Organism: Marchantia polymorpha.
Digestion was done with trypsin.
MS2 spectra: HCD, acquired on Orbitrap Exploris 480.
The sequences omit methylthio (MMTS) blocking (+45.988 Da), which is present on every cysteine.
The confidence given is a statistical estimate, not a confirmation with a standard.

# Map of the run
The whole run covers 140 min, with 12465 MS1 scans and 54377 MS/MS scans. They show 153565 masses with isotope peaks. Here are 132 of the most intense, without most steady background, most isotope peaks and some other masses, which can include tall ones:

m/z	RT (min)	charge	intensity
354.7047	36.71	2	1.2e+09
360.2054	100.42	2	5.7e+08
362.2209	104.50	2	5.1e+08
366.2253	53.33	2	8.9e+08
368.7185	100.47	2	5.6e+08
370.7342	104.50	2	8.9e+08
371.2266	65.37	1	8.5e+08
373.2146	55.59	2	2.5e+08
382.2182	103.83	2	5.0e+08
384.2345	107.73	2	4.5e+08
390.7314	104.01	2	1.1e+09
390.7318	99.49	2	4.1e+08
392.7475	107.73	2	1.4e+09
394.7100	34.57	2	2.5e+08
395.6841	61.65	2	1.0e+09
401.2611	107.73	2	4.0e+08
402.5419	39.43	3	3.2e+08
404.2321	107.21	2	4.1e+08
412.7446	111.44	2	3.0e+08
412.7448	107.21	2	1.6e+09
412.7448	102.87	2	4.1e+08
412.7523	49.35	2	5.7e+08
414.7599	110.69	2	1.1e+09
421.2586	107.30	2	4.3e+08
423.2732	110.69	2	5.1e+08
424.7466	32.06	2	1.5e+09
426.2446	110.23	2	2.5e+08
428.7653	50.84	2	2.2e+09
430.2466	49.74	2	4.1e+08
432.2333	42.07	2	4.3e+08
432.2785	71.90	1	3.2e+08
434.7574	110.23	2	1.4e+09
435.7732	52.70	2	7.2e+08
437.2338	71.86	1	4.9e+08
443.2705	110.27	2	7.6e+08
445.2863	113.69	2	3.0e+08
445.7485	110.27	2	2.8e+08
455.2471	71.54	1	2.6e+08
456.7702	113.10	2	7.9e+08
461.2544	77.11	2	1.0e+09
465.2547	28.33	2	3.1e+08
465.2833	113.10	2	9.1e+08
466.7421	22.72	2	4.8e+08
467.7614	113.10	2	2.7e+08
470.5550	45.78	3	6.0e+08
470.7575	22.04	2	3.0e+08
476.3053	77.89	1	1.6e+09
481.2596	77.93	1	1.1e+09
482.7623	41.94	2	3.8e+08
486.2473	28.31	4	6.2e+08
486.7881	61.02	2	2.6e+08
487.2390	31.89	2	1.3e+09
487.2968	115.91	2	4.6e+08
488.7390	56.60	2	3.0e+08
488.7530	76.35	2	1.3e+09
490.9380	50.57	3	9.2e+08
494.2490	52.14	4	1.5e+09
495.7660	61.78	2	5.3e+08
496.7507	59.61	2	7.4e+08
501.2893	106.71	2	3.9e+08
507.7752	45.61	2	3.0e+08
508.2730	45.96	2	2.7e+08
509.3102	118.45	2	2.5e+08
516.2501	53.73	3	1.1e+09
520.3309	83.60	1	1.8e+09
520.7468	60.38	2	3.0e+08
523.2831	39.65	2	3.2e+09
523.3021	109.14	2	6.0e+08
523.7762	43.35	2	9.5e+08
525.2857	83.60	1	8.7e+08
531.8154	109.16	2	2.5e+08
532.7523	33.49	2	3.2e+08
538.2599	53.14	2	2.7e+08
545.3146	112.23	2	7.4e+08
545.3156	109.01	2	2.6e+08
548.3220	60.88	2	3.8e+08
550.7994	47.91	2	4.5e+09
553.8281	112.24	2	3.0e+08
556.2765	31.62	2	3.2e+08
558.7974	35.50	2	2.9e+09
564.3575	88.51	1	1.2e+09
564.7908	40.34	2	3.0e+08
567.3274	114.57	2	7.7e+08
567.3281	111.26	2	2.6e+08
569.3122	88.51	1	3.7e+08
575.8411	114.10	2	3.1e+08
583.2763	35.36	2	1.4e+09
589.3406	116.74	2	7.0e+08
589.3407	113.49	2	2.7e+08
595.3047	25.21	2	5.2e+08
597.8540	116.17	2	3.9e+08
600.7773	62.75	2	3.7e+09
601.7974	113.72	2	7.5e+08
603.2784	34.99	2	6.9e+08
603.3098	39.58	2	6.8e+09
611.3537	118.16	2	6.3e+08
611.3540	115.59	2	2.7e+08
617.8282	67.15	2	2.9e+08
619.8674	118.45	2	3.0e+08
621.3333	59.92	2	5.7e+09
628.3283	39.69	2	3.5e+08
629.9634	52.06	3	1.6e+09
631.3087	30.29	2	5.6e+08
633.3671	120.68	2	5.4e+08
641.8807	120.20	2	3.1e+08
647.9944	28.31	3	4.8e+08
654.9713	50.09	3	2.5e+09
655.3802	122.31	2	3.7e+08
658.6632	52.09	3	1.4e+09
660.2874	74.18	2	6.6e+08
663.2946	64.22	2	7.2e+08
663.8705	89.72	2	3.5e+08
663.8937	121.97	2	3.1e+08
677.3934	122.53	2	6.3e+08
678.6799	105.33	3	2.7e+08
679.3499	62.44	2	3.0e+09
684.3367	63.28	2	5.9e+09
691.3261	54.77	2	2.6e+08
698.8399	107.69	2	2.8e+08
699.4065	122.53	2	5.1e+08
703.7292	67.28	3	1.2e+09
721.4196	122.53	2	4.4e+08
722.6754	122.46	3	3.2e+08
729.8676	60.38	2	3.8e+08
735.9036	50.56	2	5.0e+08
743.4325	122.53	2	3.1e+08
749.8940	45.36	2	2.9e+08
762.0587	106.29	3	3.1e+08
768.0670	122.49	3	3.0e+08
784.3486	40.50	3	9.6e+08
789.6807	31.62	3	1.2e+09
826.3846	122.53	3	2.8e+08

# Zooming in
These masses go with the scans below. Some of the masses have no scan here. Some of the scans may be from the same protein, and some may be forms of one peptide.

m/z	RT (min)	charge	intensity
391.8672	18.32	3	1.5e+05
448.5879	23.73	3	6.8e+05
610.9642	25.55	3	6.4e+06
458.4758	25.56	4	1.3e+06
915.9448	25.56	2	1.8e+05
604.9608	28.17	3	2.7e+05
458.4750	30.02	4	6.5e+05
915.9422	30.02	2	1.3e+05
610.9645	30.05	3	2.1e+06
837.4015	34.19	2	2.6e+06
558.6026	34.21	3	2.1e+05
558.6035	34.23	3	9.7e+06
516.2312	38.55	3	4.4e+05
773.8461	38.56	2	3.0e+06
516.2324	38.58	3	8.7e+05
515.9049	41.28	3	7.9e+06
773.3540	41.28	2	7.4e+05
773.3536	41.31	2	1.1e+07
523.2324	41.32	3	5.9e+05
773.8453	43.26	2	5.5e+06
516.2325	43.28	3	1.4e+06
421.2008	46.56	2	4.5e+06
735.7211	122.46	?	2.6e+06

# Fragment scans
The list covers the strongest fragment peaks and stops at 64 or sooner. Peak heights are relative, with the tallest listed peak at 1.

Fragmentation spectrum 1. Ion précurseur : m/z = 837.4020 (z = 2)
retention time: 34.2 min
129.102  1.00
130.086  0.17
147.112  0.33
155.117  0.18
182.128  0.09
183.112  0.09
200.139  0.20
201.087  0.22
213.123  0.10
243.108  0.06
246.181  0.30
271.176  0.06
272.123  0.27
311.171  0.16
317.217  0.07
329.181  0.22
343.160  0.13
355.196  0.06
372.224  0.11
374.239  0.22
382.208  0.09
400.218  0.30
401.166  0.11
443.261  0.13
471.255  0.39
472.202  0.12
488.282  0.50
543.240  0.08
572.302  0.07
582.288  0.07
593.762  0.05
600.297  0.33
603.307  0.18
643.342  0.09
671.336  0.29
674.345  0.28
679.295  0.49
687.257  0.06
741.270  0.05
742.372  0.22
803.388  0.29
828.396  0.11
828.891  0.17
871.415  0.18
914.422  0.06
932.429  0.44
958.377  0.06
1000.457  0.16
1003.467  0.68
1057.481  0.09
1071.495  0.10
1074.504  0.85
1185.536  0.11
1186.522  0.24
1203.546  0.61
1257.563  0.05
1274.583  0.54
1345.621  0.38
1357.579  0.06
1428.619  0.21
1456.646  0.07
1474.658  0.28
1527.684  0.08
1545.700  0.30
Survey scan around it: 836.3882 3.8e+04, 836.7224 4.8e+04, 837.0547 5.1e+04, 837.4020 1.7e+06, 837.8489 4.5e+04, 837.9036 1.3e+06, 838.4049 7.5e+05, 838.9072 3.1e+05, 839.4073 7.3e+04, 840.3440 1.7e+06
Match: KAEAAEAAEEADNGAVK
Match probability: 0.99
Alternatives: none close
Matched peaks: 129.102: y1-H2O+, 130.086: y1-NH3+, 147.112: y1+, 182.128: b2-H2O+, 183.112: b2-NH3+, 200.139: b2+, 201.087: int AE, 243.108: int NGA, 246.181: y2+, 272.123: int AEA, 311.171: b3-H2O+, 317.217: y3+, 329.181: b3+, 343.160: int AEAA, 372.224: a4+, 374.239: y4+, 382.208: b4-H2O+, 400.218: b4+, 401.166: int EAAE, 443.261: a5+, 471.255: b5+, 488.282: y5+, 572.302: a6+, 582.288: b6-H2O+, 593.762: b12++, 600.297: b6+, 603.307: y6+, 643.342: a7+, 671.336: b7+, 674.345: y7+, 679.295: b14++, 742.372: b8+, 803.388: y8+, 828.396: parent-H2O++, 828.891: parent-NH3++, 871.415: b9+, 914.422: y9-H2O+, 932.429: y9+, 1000.457: b10+, 1003.467: y10+, 1057.481: y11-NH3+, 1071.495: b11+, 1074.504: y11+, 1185.536: y12-H2O+, 1186.522: b12+, 1203.546: y12+, 1257.563: y13-NH3+, 1274.583: y13+, 1345.621: y14+, 1357.579: b14+, 1428.619: b15+, 1456.646: y15-H2O+, 1474.658: y15+, 1527.684: b16+, 1545.700: y16+

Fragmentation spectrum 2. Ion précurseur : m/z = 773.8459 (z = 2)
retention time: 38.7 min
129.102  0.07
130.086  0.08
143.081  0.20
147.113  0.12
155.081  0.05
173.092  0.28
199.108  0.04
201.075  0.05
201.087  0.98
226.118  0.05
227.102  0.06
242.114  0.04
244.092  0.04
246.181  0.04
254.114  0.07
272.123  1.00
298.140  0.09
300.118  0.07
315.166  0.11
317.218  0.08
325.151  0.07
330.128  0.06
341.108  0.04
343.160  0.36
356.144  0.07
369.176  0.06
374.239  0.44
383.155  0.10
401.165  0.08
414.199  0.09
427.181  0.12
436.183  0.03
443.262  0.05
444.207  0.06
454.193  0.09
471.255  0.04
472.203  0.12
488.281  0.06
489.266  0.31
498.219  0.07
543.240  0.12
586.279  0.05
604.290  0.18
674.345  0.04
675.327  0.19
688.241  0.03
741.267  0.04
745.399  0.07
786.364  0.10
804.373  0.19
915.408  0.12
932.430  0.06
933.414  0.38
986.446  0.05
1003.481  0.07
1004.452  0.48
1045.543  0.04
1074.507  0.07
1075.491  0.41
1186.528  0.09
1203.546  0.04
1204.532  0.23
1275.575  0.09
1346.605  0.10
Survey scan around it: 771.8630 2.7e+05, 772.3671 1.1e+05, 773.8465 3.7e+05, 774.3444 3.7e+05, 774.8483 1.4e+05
Compared with scan 1, the neutral mass is about 127.11 Da lighter. The peaks in common include that scan's y1+, y2+, y3+ and y4+.
Match: AEAAEAAEEADN(+0.98)GAVK
Match probability: 0.99
Alternatives: none close
Matched peaks: 129.102: y1-H2O+, 130.086: y1-NH3+, 143.081: int AA, 147.113: y1+, 173.092: a2+, 201.087: b2+, 244.092: int N(+0.98)GA, 246.181: y2+, 254.114: b3-H2O+, 272.123: b3+, 315.166: a4+, 317.218: y3+, 325.151: b4-H2O+, 330.128: int AEE, 343.160: b4+, 374.239: y4+, 401.165: int EAAE, 444.207: a5+, 454.193: b5-H2O+, 472.203: b5+, 489.266: y5+, 543.240: b6+, 586.279: y6-H2O+, 604.290: y6+, 675.327: y7+, 786.364: y8-H2O+, 804.373: y8+, 915.408: y9-H2O+, 933.414: y9+, 986.446: y10-H2O+, 1004.452: y10+, 1075.491: y11+, 1186.528: y12-H2O+, 1204.532: y12+, 1275.575: y13+, 1346.605: y14+

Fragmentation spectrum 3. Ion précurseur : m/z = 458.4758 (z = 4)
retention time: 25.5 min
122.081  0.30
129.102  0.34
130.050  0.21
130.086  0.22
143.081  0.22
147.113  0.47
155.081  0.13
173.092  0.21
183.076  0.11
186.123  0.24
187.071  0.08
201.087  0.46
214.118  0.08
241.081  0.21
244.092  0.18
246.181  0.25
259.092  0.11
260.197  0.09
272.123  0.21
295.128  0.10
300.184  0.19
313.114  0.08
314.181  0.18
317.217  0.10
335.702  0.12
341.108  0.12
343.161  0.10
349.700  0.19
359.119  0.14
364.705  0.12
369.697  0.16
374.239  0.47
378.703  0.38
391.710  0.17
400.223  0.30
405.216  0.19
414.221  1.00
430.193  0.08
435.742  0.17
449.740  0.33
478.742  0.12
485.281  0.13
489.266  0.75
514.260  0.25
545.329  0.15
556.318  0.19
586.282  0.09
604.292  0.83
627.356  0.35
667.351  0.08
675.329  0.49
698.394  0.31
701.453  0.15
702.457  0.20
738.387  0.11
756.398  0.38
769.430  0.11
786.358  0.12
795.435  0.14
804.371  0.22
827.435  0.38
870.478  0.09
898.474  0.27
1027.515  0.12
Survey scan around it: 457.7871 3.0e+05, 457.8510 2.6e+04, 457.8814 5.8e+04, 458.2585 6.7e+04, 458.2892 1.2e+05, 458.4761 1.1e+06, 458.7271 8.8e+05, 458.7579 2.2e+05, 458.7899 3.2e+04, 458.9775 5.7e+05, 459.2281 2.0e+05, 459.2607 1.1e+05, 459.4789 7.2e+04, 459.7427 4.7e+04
Against scan 2, this peptide measures about 284.20 Da heavier. The peaks in common include that scan's y1+, y2+, y3+, y4+, y5+, y6+, y7+ and y8+. Moved by the same mass: scan 2's b2+ to 485.281 (b4+ here), b3+ to 556.318 (b5+ here), b4+ to 627.356 (b6+ here), b5+ to 756.398 (b7+ here), b6+ to 827.435 (b8+ here).
Match: RKAEAAEAAEEADN(+0.98)GAVK
Match probability: 0.99
Alternatives: none close
Matched peaks: 129.102: y1-H2O+, 130.086: y1-NH3+, 143.081: int AA, 147.113: y1+, 173.092: int AE-CO, 183.076: int AE-H2O, 187.071: int AD, 201.087: int AE, 241.081: int EE-H2O, 244.092: int N(+0.98)GA, 246.181: y2+, 259.092: int EE, 272.123: int AEA, 314.181: b6++, 317.217: y3+, 343.161: int AEAA, 359.119: int ADN(+0.98)G, 369.697: b7-H2O++, 374.239: y4+, 378.703: b7++, 405.216: b8-H2O++, 414.221: b8++, 449.740: b9++, 485.281: b4+, 489.266: y5+, 514.260: b10++, 556.318: b5+, 586.282: y6-H2O+, 604.292: y6+, 627.356: b6+, 675.329: y7+, 738.387: b7-H2O+, 756.398: b7+, 786.358: y8-H2O+, 804.371: y8+, 827.435: b8+, 870.478: a9+, 898.474: b9+, 1027.515: b10+

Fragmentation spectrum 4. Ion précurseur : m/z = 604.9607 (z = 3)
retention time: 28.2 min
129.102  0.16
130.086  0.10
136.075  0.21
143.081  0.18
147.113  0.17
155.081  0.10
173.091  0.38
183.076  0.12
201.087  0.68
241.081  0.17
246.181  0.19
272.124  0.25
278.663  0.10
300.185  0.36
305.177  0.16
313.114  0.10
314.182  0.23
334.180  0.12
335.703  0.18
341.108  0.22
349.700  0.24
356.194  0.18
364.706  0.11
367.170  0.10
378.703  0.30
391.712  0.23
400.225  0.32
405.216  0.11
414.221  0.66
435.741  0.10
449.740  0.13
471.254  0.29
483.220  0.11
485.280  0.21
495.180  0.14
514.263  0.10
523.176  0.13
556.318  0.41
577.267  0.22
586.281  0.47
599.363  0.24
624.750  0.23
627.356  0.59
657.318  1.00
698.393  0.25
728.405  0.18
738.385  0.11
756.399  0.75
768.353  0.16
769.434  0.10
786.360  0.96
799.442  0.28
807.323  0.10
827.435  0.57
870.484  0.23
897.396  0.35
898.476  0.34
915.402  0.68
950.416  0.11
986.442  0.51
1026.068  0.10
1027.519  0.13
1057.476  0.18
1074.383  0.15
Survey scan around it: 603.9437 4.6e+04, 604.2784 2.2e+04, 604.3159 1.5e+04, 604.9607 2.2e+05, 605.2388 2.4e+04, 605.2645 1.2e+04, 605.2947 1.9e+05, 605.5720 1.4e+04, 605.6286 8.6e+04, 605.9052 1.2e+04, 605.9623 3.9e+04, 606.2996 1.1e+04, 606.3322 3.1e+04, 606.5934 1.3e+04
Relative to scan 3, this peptide measures about 18.01 Da lighter. Recurring here: scan 3's b8+, b8++, b9+, b9++, b10+, b10++, y1+ and y2+. Moved by the same mass: scan 3's y5+ to 471.254, y6+ to 586.281, y7+ to 657.318, y8+ to 786.360.
Match: RKAEAAEAAEEADN(-17.03)GAVK
Match probability: 0.70
Alternatives: none close
Matched peaks: 129.102: y1-H2O+, 130.086: y1-NH3+, 143.081: int AA, 147.113: y1+, 173.091: int AE-CO, 183.076: int AE-H2O, 201.087: int AE, 246.181: y2+, 272.124: int AEA, 278.663: b5++, 305.177: b6-H2O++, 314.182: b6++, 341.108: int ADN(-17.03)G, 378.703: b7++, 405.216: b8-H2O++, 414.221: b8++, 449.740: b9++, 471.254: y5+, 485.280: b4+, 514.263: b10++, 556.318: b5+, 586.281: y6+, 599.363: a6+, 627.356: b6+, 657.318: y7+, 728.405: a7+, 738.385: b7-H2O+, 756.399: b7+, 768.353: y8-H2O+, 786.360: y8+, 799.442: a8+, 827.435: b8+, 897.396: y9-H2O+, 898.476: b9+, 915.402: y9+, 986.442: y10+, 1027.519: b10+, 1057.476: y11+

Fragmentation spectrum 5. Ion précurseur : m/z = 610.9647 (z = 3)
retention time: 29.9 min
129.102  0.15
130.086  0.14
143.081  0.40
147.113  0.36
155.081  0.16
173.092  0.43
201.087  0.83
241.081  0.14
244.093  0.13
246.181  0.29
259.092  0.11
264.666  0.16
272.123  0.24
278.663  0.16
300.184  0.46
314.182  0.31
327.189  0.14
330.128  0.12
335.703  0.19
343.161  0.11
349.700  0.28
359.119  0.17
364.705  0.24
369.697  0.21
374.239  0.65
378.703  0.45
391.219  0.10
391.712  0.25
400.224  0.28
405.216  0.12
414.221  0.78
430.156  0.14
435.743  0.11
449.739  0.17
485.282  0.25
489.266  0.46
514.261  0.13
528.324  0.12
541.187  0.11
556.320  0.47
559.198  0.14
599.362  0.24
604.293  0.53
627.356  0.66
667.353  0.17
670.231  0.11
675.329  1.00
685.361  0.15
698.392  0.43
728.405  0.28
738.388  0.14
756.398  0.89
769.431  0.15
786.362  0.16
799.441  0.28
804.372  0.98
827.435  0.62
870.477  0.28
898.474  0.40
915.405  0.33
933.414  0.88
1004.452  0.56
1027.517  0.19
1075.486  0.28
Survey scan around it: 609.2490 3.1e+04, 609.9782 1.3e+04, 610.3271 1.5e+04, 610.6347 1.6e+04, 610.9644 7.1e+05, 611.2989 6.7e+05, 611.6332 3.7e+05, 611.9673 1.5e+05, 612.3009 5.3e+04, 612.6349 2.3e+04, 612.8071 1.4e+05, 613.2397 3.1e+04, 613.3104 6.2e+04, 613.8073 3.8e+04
The same neutral mass as scan 3, at another charge, but 4 min later. Shared peaks include that scan's b10++, y1+, y2+, y4+, y5+, y6+, y7+ and y8+.
Match: RKAEAAEAAEEADN(+0.98)GAVK
Match probability: 0.99
Alternatives: none close
Matched peaks: 129.102: y1-H2O+, 130.086: y1-NH3+, 143.081: int AA, 147.113: y1+, 173.092: int AE-CO, 201.087: int AE, 241.081: int EE-H2O, 244.093: int N(+0.98)GA, 246.181: y2+, 259.092: int EE, 272.123: int AEA, 278.663: b5++, 314.182: b6++, 330.128: int AEE, 343.161: int AEAA, 359.119: int ADN(+0.98)G, 369.697: b7-H2O++, 374.239: y4+, 378.703: b7++, 405.216: b8-H2O++, 414.221: b8++, 449.739: b9++, 485.282: b4+, 489.266: y5+, 514.261: b10++, 528.324: a5+, 556.320: b5+, 599.362: a6+, 604.293: y6+, 627.356: b6+, 675.329: y7+, 728.405: a7+, 738.388: b7-H2O+, 756.398: b7+, 786.362: y8-H2O+, 799.441: a8+, 804.372: y8+, 827.435: b8+, 870.477: a9+, 898.474: b9+, 915.405: y9-H2O+, 933.414: y9+, 1004.452: y10+, 1027.517: b10+, 1075.486: y11+

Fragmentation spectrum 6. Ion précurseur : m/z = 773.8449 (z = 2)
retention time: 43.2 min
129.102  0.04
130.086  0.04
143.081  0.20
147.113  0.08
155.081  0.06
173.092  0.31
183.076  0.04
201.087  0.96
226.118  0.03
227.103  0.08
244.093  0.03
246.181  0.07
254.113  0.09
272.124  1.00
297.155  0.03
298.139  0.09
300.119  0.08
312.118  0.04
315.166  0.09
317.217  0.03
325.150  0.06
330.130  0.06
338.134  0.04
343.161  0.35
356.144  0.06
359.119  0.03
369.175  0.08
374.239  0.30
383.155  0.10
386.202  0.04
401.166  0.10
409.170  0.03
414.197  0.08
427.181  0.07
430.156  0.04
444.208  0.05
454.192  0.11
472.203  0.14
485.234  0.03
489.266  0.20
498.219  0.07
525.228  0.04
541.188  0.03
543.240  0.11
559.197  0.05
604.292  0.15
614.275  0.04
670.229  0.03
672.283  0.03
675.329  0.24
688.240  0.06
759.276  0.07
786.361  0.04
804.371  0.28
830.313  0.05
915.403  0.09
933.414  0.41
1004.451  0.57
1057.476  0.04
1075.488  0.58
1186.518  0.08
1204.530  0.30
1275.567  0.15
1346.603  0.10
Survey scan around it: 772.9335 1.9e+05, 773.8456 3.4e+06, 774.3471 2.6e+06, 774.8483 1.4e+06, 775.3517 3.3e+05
The same precursor as scan 2, but 5 min later. Recurring here: that scan's y7+, y8+, y9+, y10+, y11+, y12+, y13+ and y14+.
Match: AEAAEAAEEADN(+0.98)GAVK
Match probability: 0.99
Alternatives: none close
Matched peaks: 129.102: y1-H2O+, 130.086: y1-NH3+, 143.081: int AA, 147.113: y1+, 173.092: a2+, 183.076: b2-H2O+, 201.087: b2+, 244.093: int N(+0.98)GA, 246.181: y2+, 254.113: b3-H2O+, 272.124: b3+, 312.118: int AEE-H2O, 315.166: a4+, 317.217: y3+, 325.150: b4-H2O+, 330.130: int AEE, 343.161: b4+, 359.119: int ADN(+0.98)G, 374.239: y4+, 401.166: int EAAE, 444.208: a5+, 454.192: b5-H2O+, 472.203: b5+, 489.266: y5+, 525.228: b6-H2O+, 543.240: b6+, 604.292: y6+, 614.275: b7+, 675.329: y7+, 786.361: y8-H2O+, 804.371: y8+, 915.403: y9-H2O+, 933.414: y9+, 1004.451: y10+, 1057.476: y11-H2O+, 1075.488: y11+, 1186.518: y12-H2O+, 1204.530: y12+, 1275.567: y13+, 1346.603: y14+

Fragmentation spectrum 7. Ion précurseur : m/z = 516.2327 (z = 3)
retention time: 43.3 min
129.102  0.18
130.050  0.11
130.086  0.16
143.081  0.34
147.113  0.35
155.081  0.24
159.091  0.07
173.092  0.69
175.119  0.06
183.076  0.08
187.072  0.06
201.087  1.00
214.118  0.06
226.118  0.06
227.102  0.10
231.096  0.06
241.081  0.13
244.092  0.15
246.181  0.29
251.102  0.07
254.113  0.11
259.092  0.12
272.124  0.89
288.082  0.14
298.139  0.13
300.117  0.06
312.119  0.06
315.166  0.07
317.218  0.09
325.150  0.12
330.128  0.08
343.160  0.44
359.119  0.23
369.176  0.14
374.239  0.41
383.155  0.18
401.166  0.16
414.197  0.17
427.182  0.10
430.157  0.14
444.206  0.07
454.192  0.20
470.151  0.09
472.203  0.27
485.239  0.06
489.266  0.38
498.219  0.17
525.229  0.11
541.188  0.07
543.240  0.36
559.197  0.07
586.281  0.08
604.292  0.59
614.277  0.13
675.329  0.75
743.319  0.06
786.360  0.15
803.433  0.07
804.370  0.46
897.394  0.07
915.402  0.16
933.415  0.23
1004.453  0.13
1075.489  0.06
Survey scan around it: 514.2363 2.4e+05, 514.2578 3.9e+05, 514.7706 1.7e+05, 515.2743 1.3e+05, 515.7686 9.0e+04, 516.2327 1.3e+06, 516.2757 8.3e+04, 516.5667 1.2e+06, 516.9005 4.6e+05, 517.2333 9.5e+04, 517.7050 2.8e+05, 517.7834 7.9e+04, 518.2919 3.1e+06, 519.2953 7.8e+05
The same neutral mass as scan 2, in a different charge state, but 5 min later. The peaks in common include scan 2's y4+, y5+, y6+, y7+, y8+, y9+, y10+ and y11+.
Match: AEAAEAAEEADN(+0.98)GAVK
Match probability: 0.99
Alternatives: none close
Matched peaks: 129.102: y1-H2O+, 130.086: y1-NH3+, 143.081: int AA, 147.113: y1+, 173.092: a2+, 183.076: b2-H2O+, 187.072: int AD, 201.087: b2+, 231.096: int EE-CO, 241.081: int EE-H2O, 244.092: int N(+0.98)GA, 246.181: y2+, 254.113: b3-H2O+, 259.092: int EE, 272.124: b3+, 288.082: int DN(+0.98)G, 312.119: int AEE-H2O, 315.166: a4+, 317.218: y3+, 325.150: b4-H2O+, 330.128: int AEE, 343.160: b4+, 359.119: int ADN(+0.98)G, 374.239: y4+, 401.166: int EAAE, 444.206: a5+, 454.192: b5-H2O+, 472.203: b5+, 489.266: y5+, 525.229: b6-H2O+, 543.240: b6+, 586.281: y6-H2O+, 604.292: y6+, 614.277: b7+, 675.329: y7+, 743.319: b8+, 786.360: y8-H2O+, 804.370: y8+, 915.402: y9-H2O+, 933.415: y9+, 1004.453: y10+, 1075.489: y11+

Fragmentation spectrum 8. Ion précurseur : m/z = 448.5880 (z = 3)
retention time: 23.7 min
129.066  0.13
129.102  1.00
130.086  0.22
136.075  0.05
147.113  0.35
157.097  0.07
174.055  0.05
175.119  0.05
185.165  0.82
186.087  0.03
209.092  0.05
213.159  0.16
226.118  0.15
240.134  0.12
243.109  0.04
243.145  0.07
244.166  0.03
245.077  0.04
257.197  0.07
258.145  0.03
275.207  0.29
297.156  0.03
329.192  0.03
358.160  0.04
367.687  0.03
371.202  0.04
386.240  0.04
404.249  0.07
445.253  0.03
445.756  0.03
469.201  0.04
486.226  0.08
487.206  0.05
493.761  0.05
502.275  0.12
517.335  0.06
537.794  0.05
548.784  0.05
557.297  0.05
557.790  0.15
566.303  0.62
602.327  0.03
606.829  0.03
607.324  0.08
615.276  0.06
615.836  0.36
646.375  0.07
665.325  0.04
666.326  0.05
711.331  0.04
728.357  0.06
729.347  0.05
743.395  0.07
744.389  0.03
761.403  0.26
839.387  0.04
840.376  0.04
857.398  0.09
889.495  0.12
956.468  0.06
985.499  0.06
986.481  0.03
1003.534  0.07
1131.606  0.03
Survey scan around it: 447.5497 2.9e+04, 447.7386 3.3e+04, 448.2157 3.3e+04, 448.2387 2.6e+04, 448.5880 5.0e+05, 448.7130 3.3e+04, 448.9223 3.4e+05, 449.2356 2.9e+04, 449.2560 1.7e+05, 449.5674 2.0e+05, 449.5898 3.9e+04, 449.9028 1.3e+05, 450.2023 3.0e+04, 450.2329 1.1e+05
Match: IVGANKDELEKK
Match probability: 0.99
Alternatives: none close
Matched peaks: 129.066: int GA, 129.102: y1-H2O+, 130.086: y1-NH3+, 147.113: y1+, 157.097: int VG, 185.165: a2+, 186.087: int AN, 213.159: b2+, 240.134: int EK-H2O, 243.109: int GAN, 243.145: int NK, 245.077: int DE, 257.197: y2-H2O+, 258.145: int EK, 275.207: y2+, 358.160: int DEL, 371.202: int GANK, 386.240: y3-H2O+, 404.249: y3+, 445.253: y7++, 487.206: int DELE, 493.761: y8-NH3++, 502.275: y8++, 517.335: y4+, 537.794: y9++, 557.297: y10-H2O++, 557.790: y10-NH3++, 566.303: y10++, 606.829: y11-H2O++, 607.324: y11-NH3++, 615.836: y11++, 646.375: y5+, 743.395: y6-H2O+, 761.403: y6+, 889.495: y7+, 1003.534: y8+, 1131.606: y10+

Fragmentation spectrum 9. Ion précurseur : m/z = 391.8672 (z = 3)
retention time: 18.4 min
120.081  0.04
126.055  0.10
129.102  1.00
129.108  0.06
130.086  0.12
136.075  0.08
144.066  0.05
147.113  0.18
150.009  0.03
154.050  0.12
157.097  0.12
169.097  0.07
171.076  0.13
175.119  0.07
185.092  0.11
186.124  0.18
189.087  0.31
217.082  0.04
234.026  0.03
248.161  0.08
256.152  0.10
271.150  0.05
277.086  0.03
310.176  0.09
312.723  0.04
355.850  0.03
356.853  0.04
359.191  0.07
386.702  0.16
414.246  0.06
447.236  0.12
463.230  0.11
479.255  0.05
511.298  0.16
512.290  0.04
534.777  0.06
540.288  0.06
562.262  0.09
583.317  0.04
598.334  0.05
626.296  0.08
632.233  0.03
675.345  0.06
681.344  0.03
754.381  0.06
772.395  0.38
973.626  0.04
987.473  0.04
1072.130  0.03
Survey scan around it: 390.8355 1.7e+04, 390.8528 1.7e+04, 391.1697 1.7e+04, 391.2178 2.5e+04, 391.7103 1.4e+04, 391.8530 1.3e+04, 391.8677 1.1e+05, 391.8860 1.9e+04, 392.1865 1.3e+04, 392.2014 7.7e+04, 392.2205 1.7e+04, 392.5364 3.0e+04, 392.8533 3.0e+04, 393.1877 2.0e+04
Match: SEGKPLDHYK
Match probability: 0.99
Alternatives: none close
Matched peaks: 129.102: y1-H2O+, 130.086: y1-NH3+, 136.075: immonium Y, 147.113: y1+, 189.087: a2+, 217.082: b2+, 310.176: y2+, 386.702: y6++, 447.236: y3+, 463.230: int PLDH, 479.255: y8++, 534.777: y9-H2O++, 562.262: y4+, 626.296: int PLDHY, 675.345: y5+, 754.381: y6-H2O+, 772.395: y6+

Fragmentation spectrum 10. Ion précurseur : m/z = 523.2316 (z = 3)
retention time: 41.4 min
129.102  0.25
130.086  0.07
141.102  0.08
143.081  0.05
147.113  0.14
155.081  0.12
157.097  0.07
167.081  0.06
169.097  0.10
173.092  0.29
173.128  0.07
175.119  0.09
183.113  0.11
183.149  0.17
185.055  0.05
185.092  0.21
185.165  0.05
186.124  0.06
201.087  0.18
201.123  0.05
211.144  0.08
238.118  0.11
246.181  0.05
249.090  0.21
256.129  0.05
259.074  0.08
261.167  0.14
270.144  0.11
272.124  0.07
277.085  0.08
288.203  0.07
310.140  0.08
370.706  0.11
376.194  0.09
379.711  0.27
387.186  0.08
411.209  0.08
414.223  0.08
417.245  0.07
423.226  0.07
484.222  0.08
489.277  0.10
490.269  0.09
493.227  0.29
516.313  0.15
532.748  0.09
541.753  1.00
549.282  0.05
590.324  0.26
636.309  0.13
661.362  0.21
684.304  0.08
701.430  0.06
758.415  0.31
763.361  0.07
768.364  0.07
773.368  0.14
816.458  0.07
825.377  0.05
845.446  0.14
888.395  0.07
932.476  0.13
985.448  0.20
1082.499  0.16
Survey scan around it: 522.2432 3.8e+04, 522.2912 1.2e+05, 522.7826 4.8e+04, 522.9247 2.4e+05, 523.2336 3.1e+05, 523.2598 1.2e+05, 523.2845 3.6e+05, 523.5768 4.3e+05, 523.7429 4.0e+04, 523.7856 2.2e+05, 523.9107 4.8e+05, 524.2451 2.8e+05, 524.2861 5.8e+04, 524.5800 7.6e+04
Match: AEAAEAAEEADNGAVK and a sodium ion in place of a proton (+21.982 Da), position not fixed by the fragments
Match probability: 0.40
Alternatives: none close
Matched peaks: 129.102: y1-H2O+, 130.086: y1-NH3+, 147.113: y1+, 173.092: a2+, 201.087: b2+, 246.181: y2+, 272.124: b3+, 684.304: y14++, 825.377: y8+

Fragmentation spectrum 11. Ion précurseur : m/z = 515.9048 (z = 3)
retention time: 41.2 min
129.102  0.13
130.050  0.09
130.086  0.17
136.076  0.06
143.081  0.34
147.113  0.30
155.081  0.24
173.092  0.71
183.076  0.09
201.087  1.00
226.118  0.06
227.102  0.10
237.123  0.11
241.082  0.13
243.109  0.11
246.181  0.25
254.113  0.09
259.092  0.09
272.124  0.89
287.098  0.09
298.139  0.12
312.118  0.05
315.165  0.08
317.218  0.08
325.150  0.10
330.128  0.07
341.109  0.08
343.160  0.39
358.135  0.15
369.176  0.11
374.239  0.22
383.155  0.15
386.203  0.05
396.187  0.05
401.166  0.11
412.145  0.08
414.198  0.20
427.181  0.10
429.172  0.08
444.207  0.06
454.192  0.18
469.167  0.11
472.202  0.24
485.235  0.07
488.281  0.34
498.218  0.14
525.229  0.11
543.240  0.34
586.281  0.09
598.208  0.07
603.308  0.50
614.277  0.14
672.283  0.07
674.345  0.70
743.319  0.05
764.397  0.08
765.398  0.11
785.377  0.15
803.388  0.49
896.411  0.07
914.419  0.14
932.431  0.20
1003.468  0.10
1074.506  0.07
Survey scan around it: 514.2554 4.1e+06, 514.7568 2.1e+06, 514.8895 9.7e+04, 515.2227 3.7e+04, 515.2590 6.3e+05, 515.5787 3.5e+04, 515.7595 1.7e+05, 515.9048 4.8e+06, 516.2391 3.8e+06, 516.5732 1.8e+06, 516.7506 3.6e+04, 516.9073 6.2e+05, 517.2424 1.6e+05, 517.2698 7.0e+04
Relative to scan 6, this peptide measures about 0.98 Da lighter. Shared peaks include that scan's b4+, b5+, b6+, b7+, y1+, y2+, y3+ and y4+. Shifted by that mass: scan 6's y5+ to 488.281, y6+ to 603.308, y7+ to 674.345, y8+ to 803.388, y9+ to 932.431.
Match: AEAAEAAEEADNGAVK
Match probability: 0.99
Alternatives: none close
Matched peaks: 129.102: y1-H2O+, 130.086: y1-NH3+, 143.081: int AA, 147.113: y1+, 173.092: a2+, 183.076: b2-H2O+, 201.087: b2+, 241.082: int EE-H2O, 243.109: int NGA, 246.181: y2+, 254.113: b3-H2O+, 259.092: int EE, 272.124: b3+, 287.098: int DNG, 312.118: int AEE-H2O, 315.165: a4+, 317.218: y3+, 325.150: b4-H2O+, 330.128: int AEE, 343.160: b4+, 358.135: int ADNG, 374.239: y4+, 401.166: int EAAE, 444.207: a5+, 454.192: b5-H2O+, 472.202: b5+, 488.281: y5+, 525.229: b6-H2O+, 543.240: b6+, 586.281: y6-NH3+, 603.308: y6+, 614.277: b7+, 674.345: y7+, 743.319: b8+, 785.377: y8-H2O+, 803.388: y8+, 914.419: y9-H2O+, 932.431: y9+, 1003.468: y10+, 1074.506: y11+

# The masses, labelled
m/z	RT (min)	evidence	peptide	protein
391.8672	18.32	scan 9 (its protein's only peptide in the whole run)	SEGKPLDHYK	Uncharacterized protein (A0A176VCQ9) (rests on one peptide)
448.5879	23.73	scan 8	IVGANKDELEKK	Thioredoxin domain-containing protein (A0AAF6AXI0)
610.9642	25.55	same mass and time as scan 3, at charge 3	RKAEAAEAAEEADN(+0.98)GAVK	Nop domain-containing protein (A0A176WKQ4)
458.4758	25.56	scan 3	RKAEAAEAAEEADN(+0.98)GAVK	Nop domain-containing protein (A0A176WKQ4)
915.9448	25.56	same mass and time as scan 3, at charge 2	RKAEAAEAAEEADN(+0.98)GAVK	Nop domain-containing protein (A0A176WKQ4)
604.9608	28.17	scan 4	RKAEAAEAAEEADN(-17.03)GAVK (uncertain)	Nop domain-containing protein (A0A176WKQ4), if the peptide is right
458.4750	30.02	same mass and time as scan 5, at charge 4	RKAEAAEAAEEADN(+0.98)GAVK	Nop domain-containing protein (A0A176WKQ4)
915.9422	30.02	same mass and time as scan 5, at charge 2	RKAEAAEAAEEADN(+0.98)GAVK	Nop domain-containing protein (A0A176WKQ4)
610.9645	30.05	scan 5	RKAEAAEAAEEADN(+0.98)GAVK	Nop domain-containing protein (A0A176WKQ4)
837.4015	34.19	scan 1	KAEAAEAAEEADNGAVK	Nop domain-containing protein (A0A176WKQ4)
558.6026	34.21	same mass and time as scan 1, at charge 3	KAEAAEAAEEADNGAVK	Nop domain-containing protein (A0A176WKQ4)
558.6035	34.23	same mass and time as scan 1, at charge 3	KAEAAEAAEEADNGAVK	Nop domain-containing protein (A0A176WKQ4)
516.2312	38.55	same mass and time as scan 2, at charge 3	AEAAEAAEEADN(+0.98)GAVK	Nop domain-containing protein (A0A176WKQ4)
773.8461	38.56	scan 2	AEAAEAAEEADN(+0.98)GAVK	Nop domain-containing protein (A0A176WKQ4)
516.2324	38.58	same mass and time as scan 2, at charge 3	AEAAEAAEEADN(+0.98)GAVK	Nop domain-containing protein (A0A176WKQ4)
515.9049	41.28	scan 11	AEAAEAAEEADNGAVK	Nop domain-containing protein (A0A176WKQ4)
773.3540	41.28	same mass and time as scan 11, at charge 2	AEAAEAAEEADNGAVK	Nop domain-containing protein (A0A176WKQ4)
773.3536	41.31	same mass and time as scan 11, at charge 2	AEAAEAAEEADNGAVK	Nop domain-containing protein (A0A176WKQ4)
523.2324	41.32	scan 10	AEAAEAAEEADNGAVK, carrying a sodium ion in place of a proton (+21.982 Da) at an undetermined site (only a guess)	Nop domain-containing protein (A0A176WKQ4), if the peptide is right
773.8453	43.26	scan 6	AEAAEAAEEADN(+0.98)GAVK	Nop domain-containing protein (A0A176WKQ4)
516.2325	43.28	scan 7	AEAAEAAEEADN(+0.98)GAVK	Nop domain-containing protein (A0A176WKQ4)
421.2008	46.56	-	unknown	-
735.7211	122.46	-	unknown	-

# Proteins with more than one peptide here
- Scans 1, 2, 3, 5, 6, 7 and 11: 3 peptides of Nop domain-containing protein (AXG93_3105s1200, A0A176WKQ4). These scans cover residues 605-622 of its 634 residues. Scans 4 and 10 may belong here too.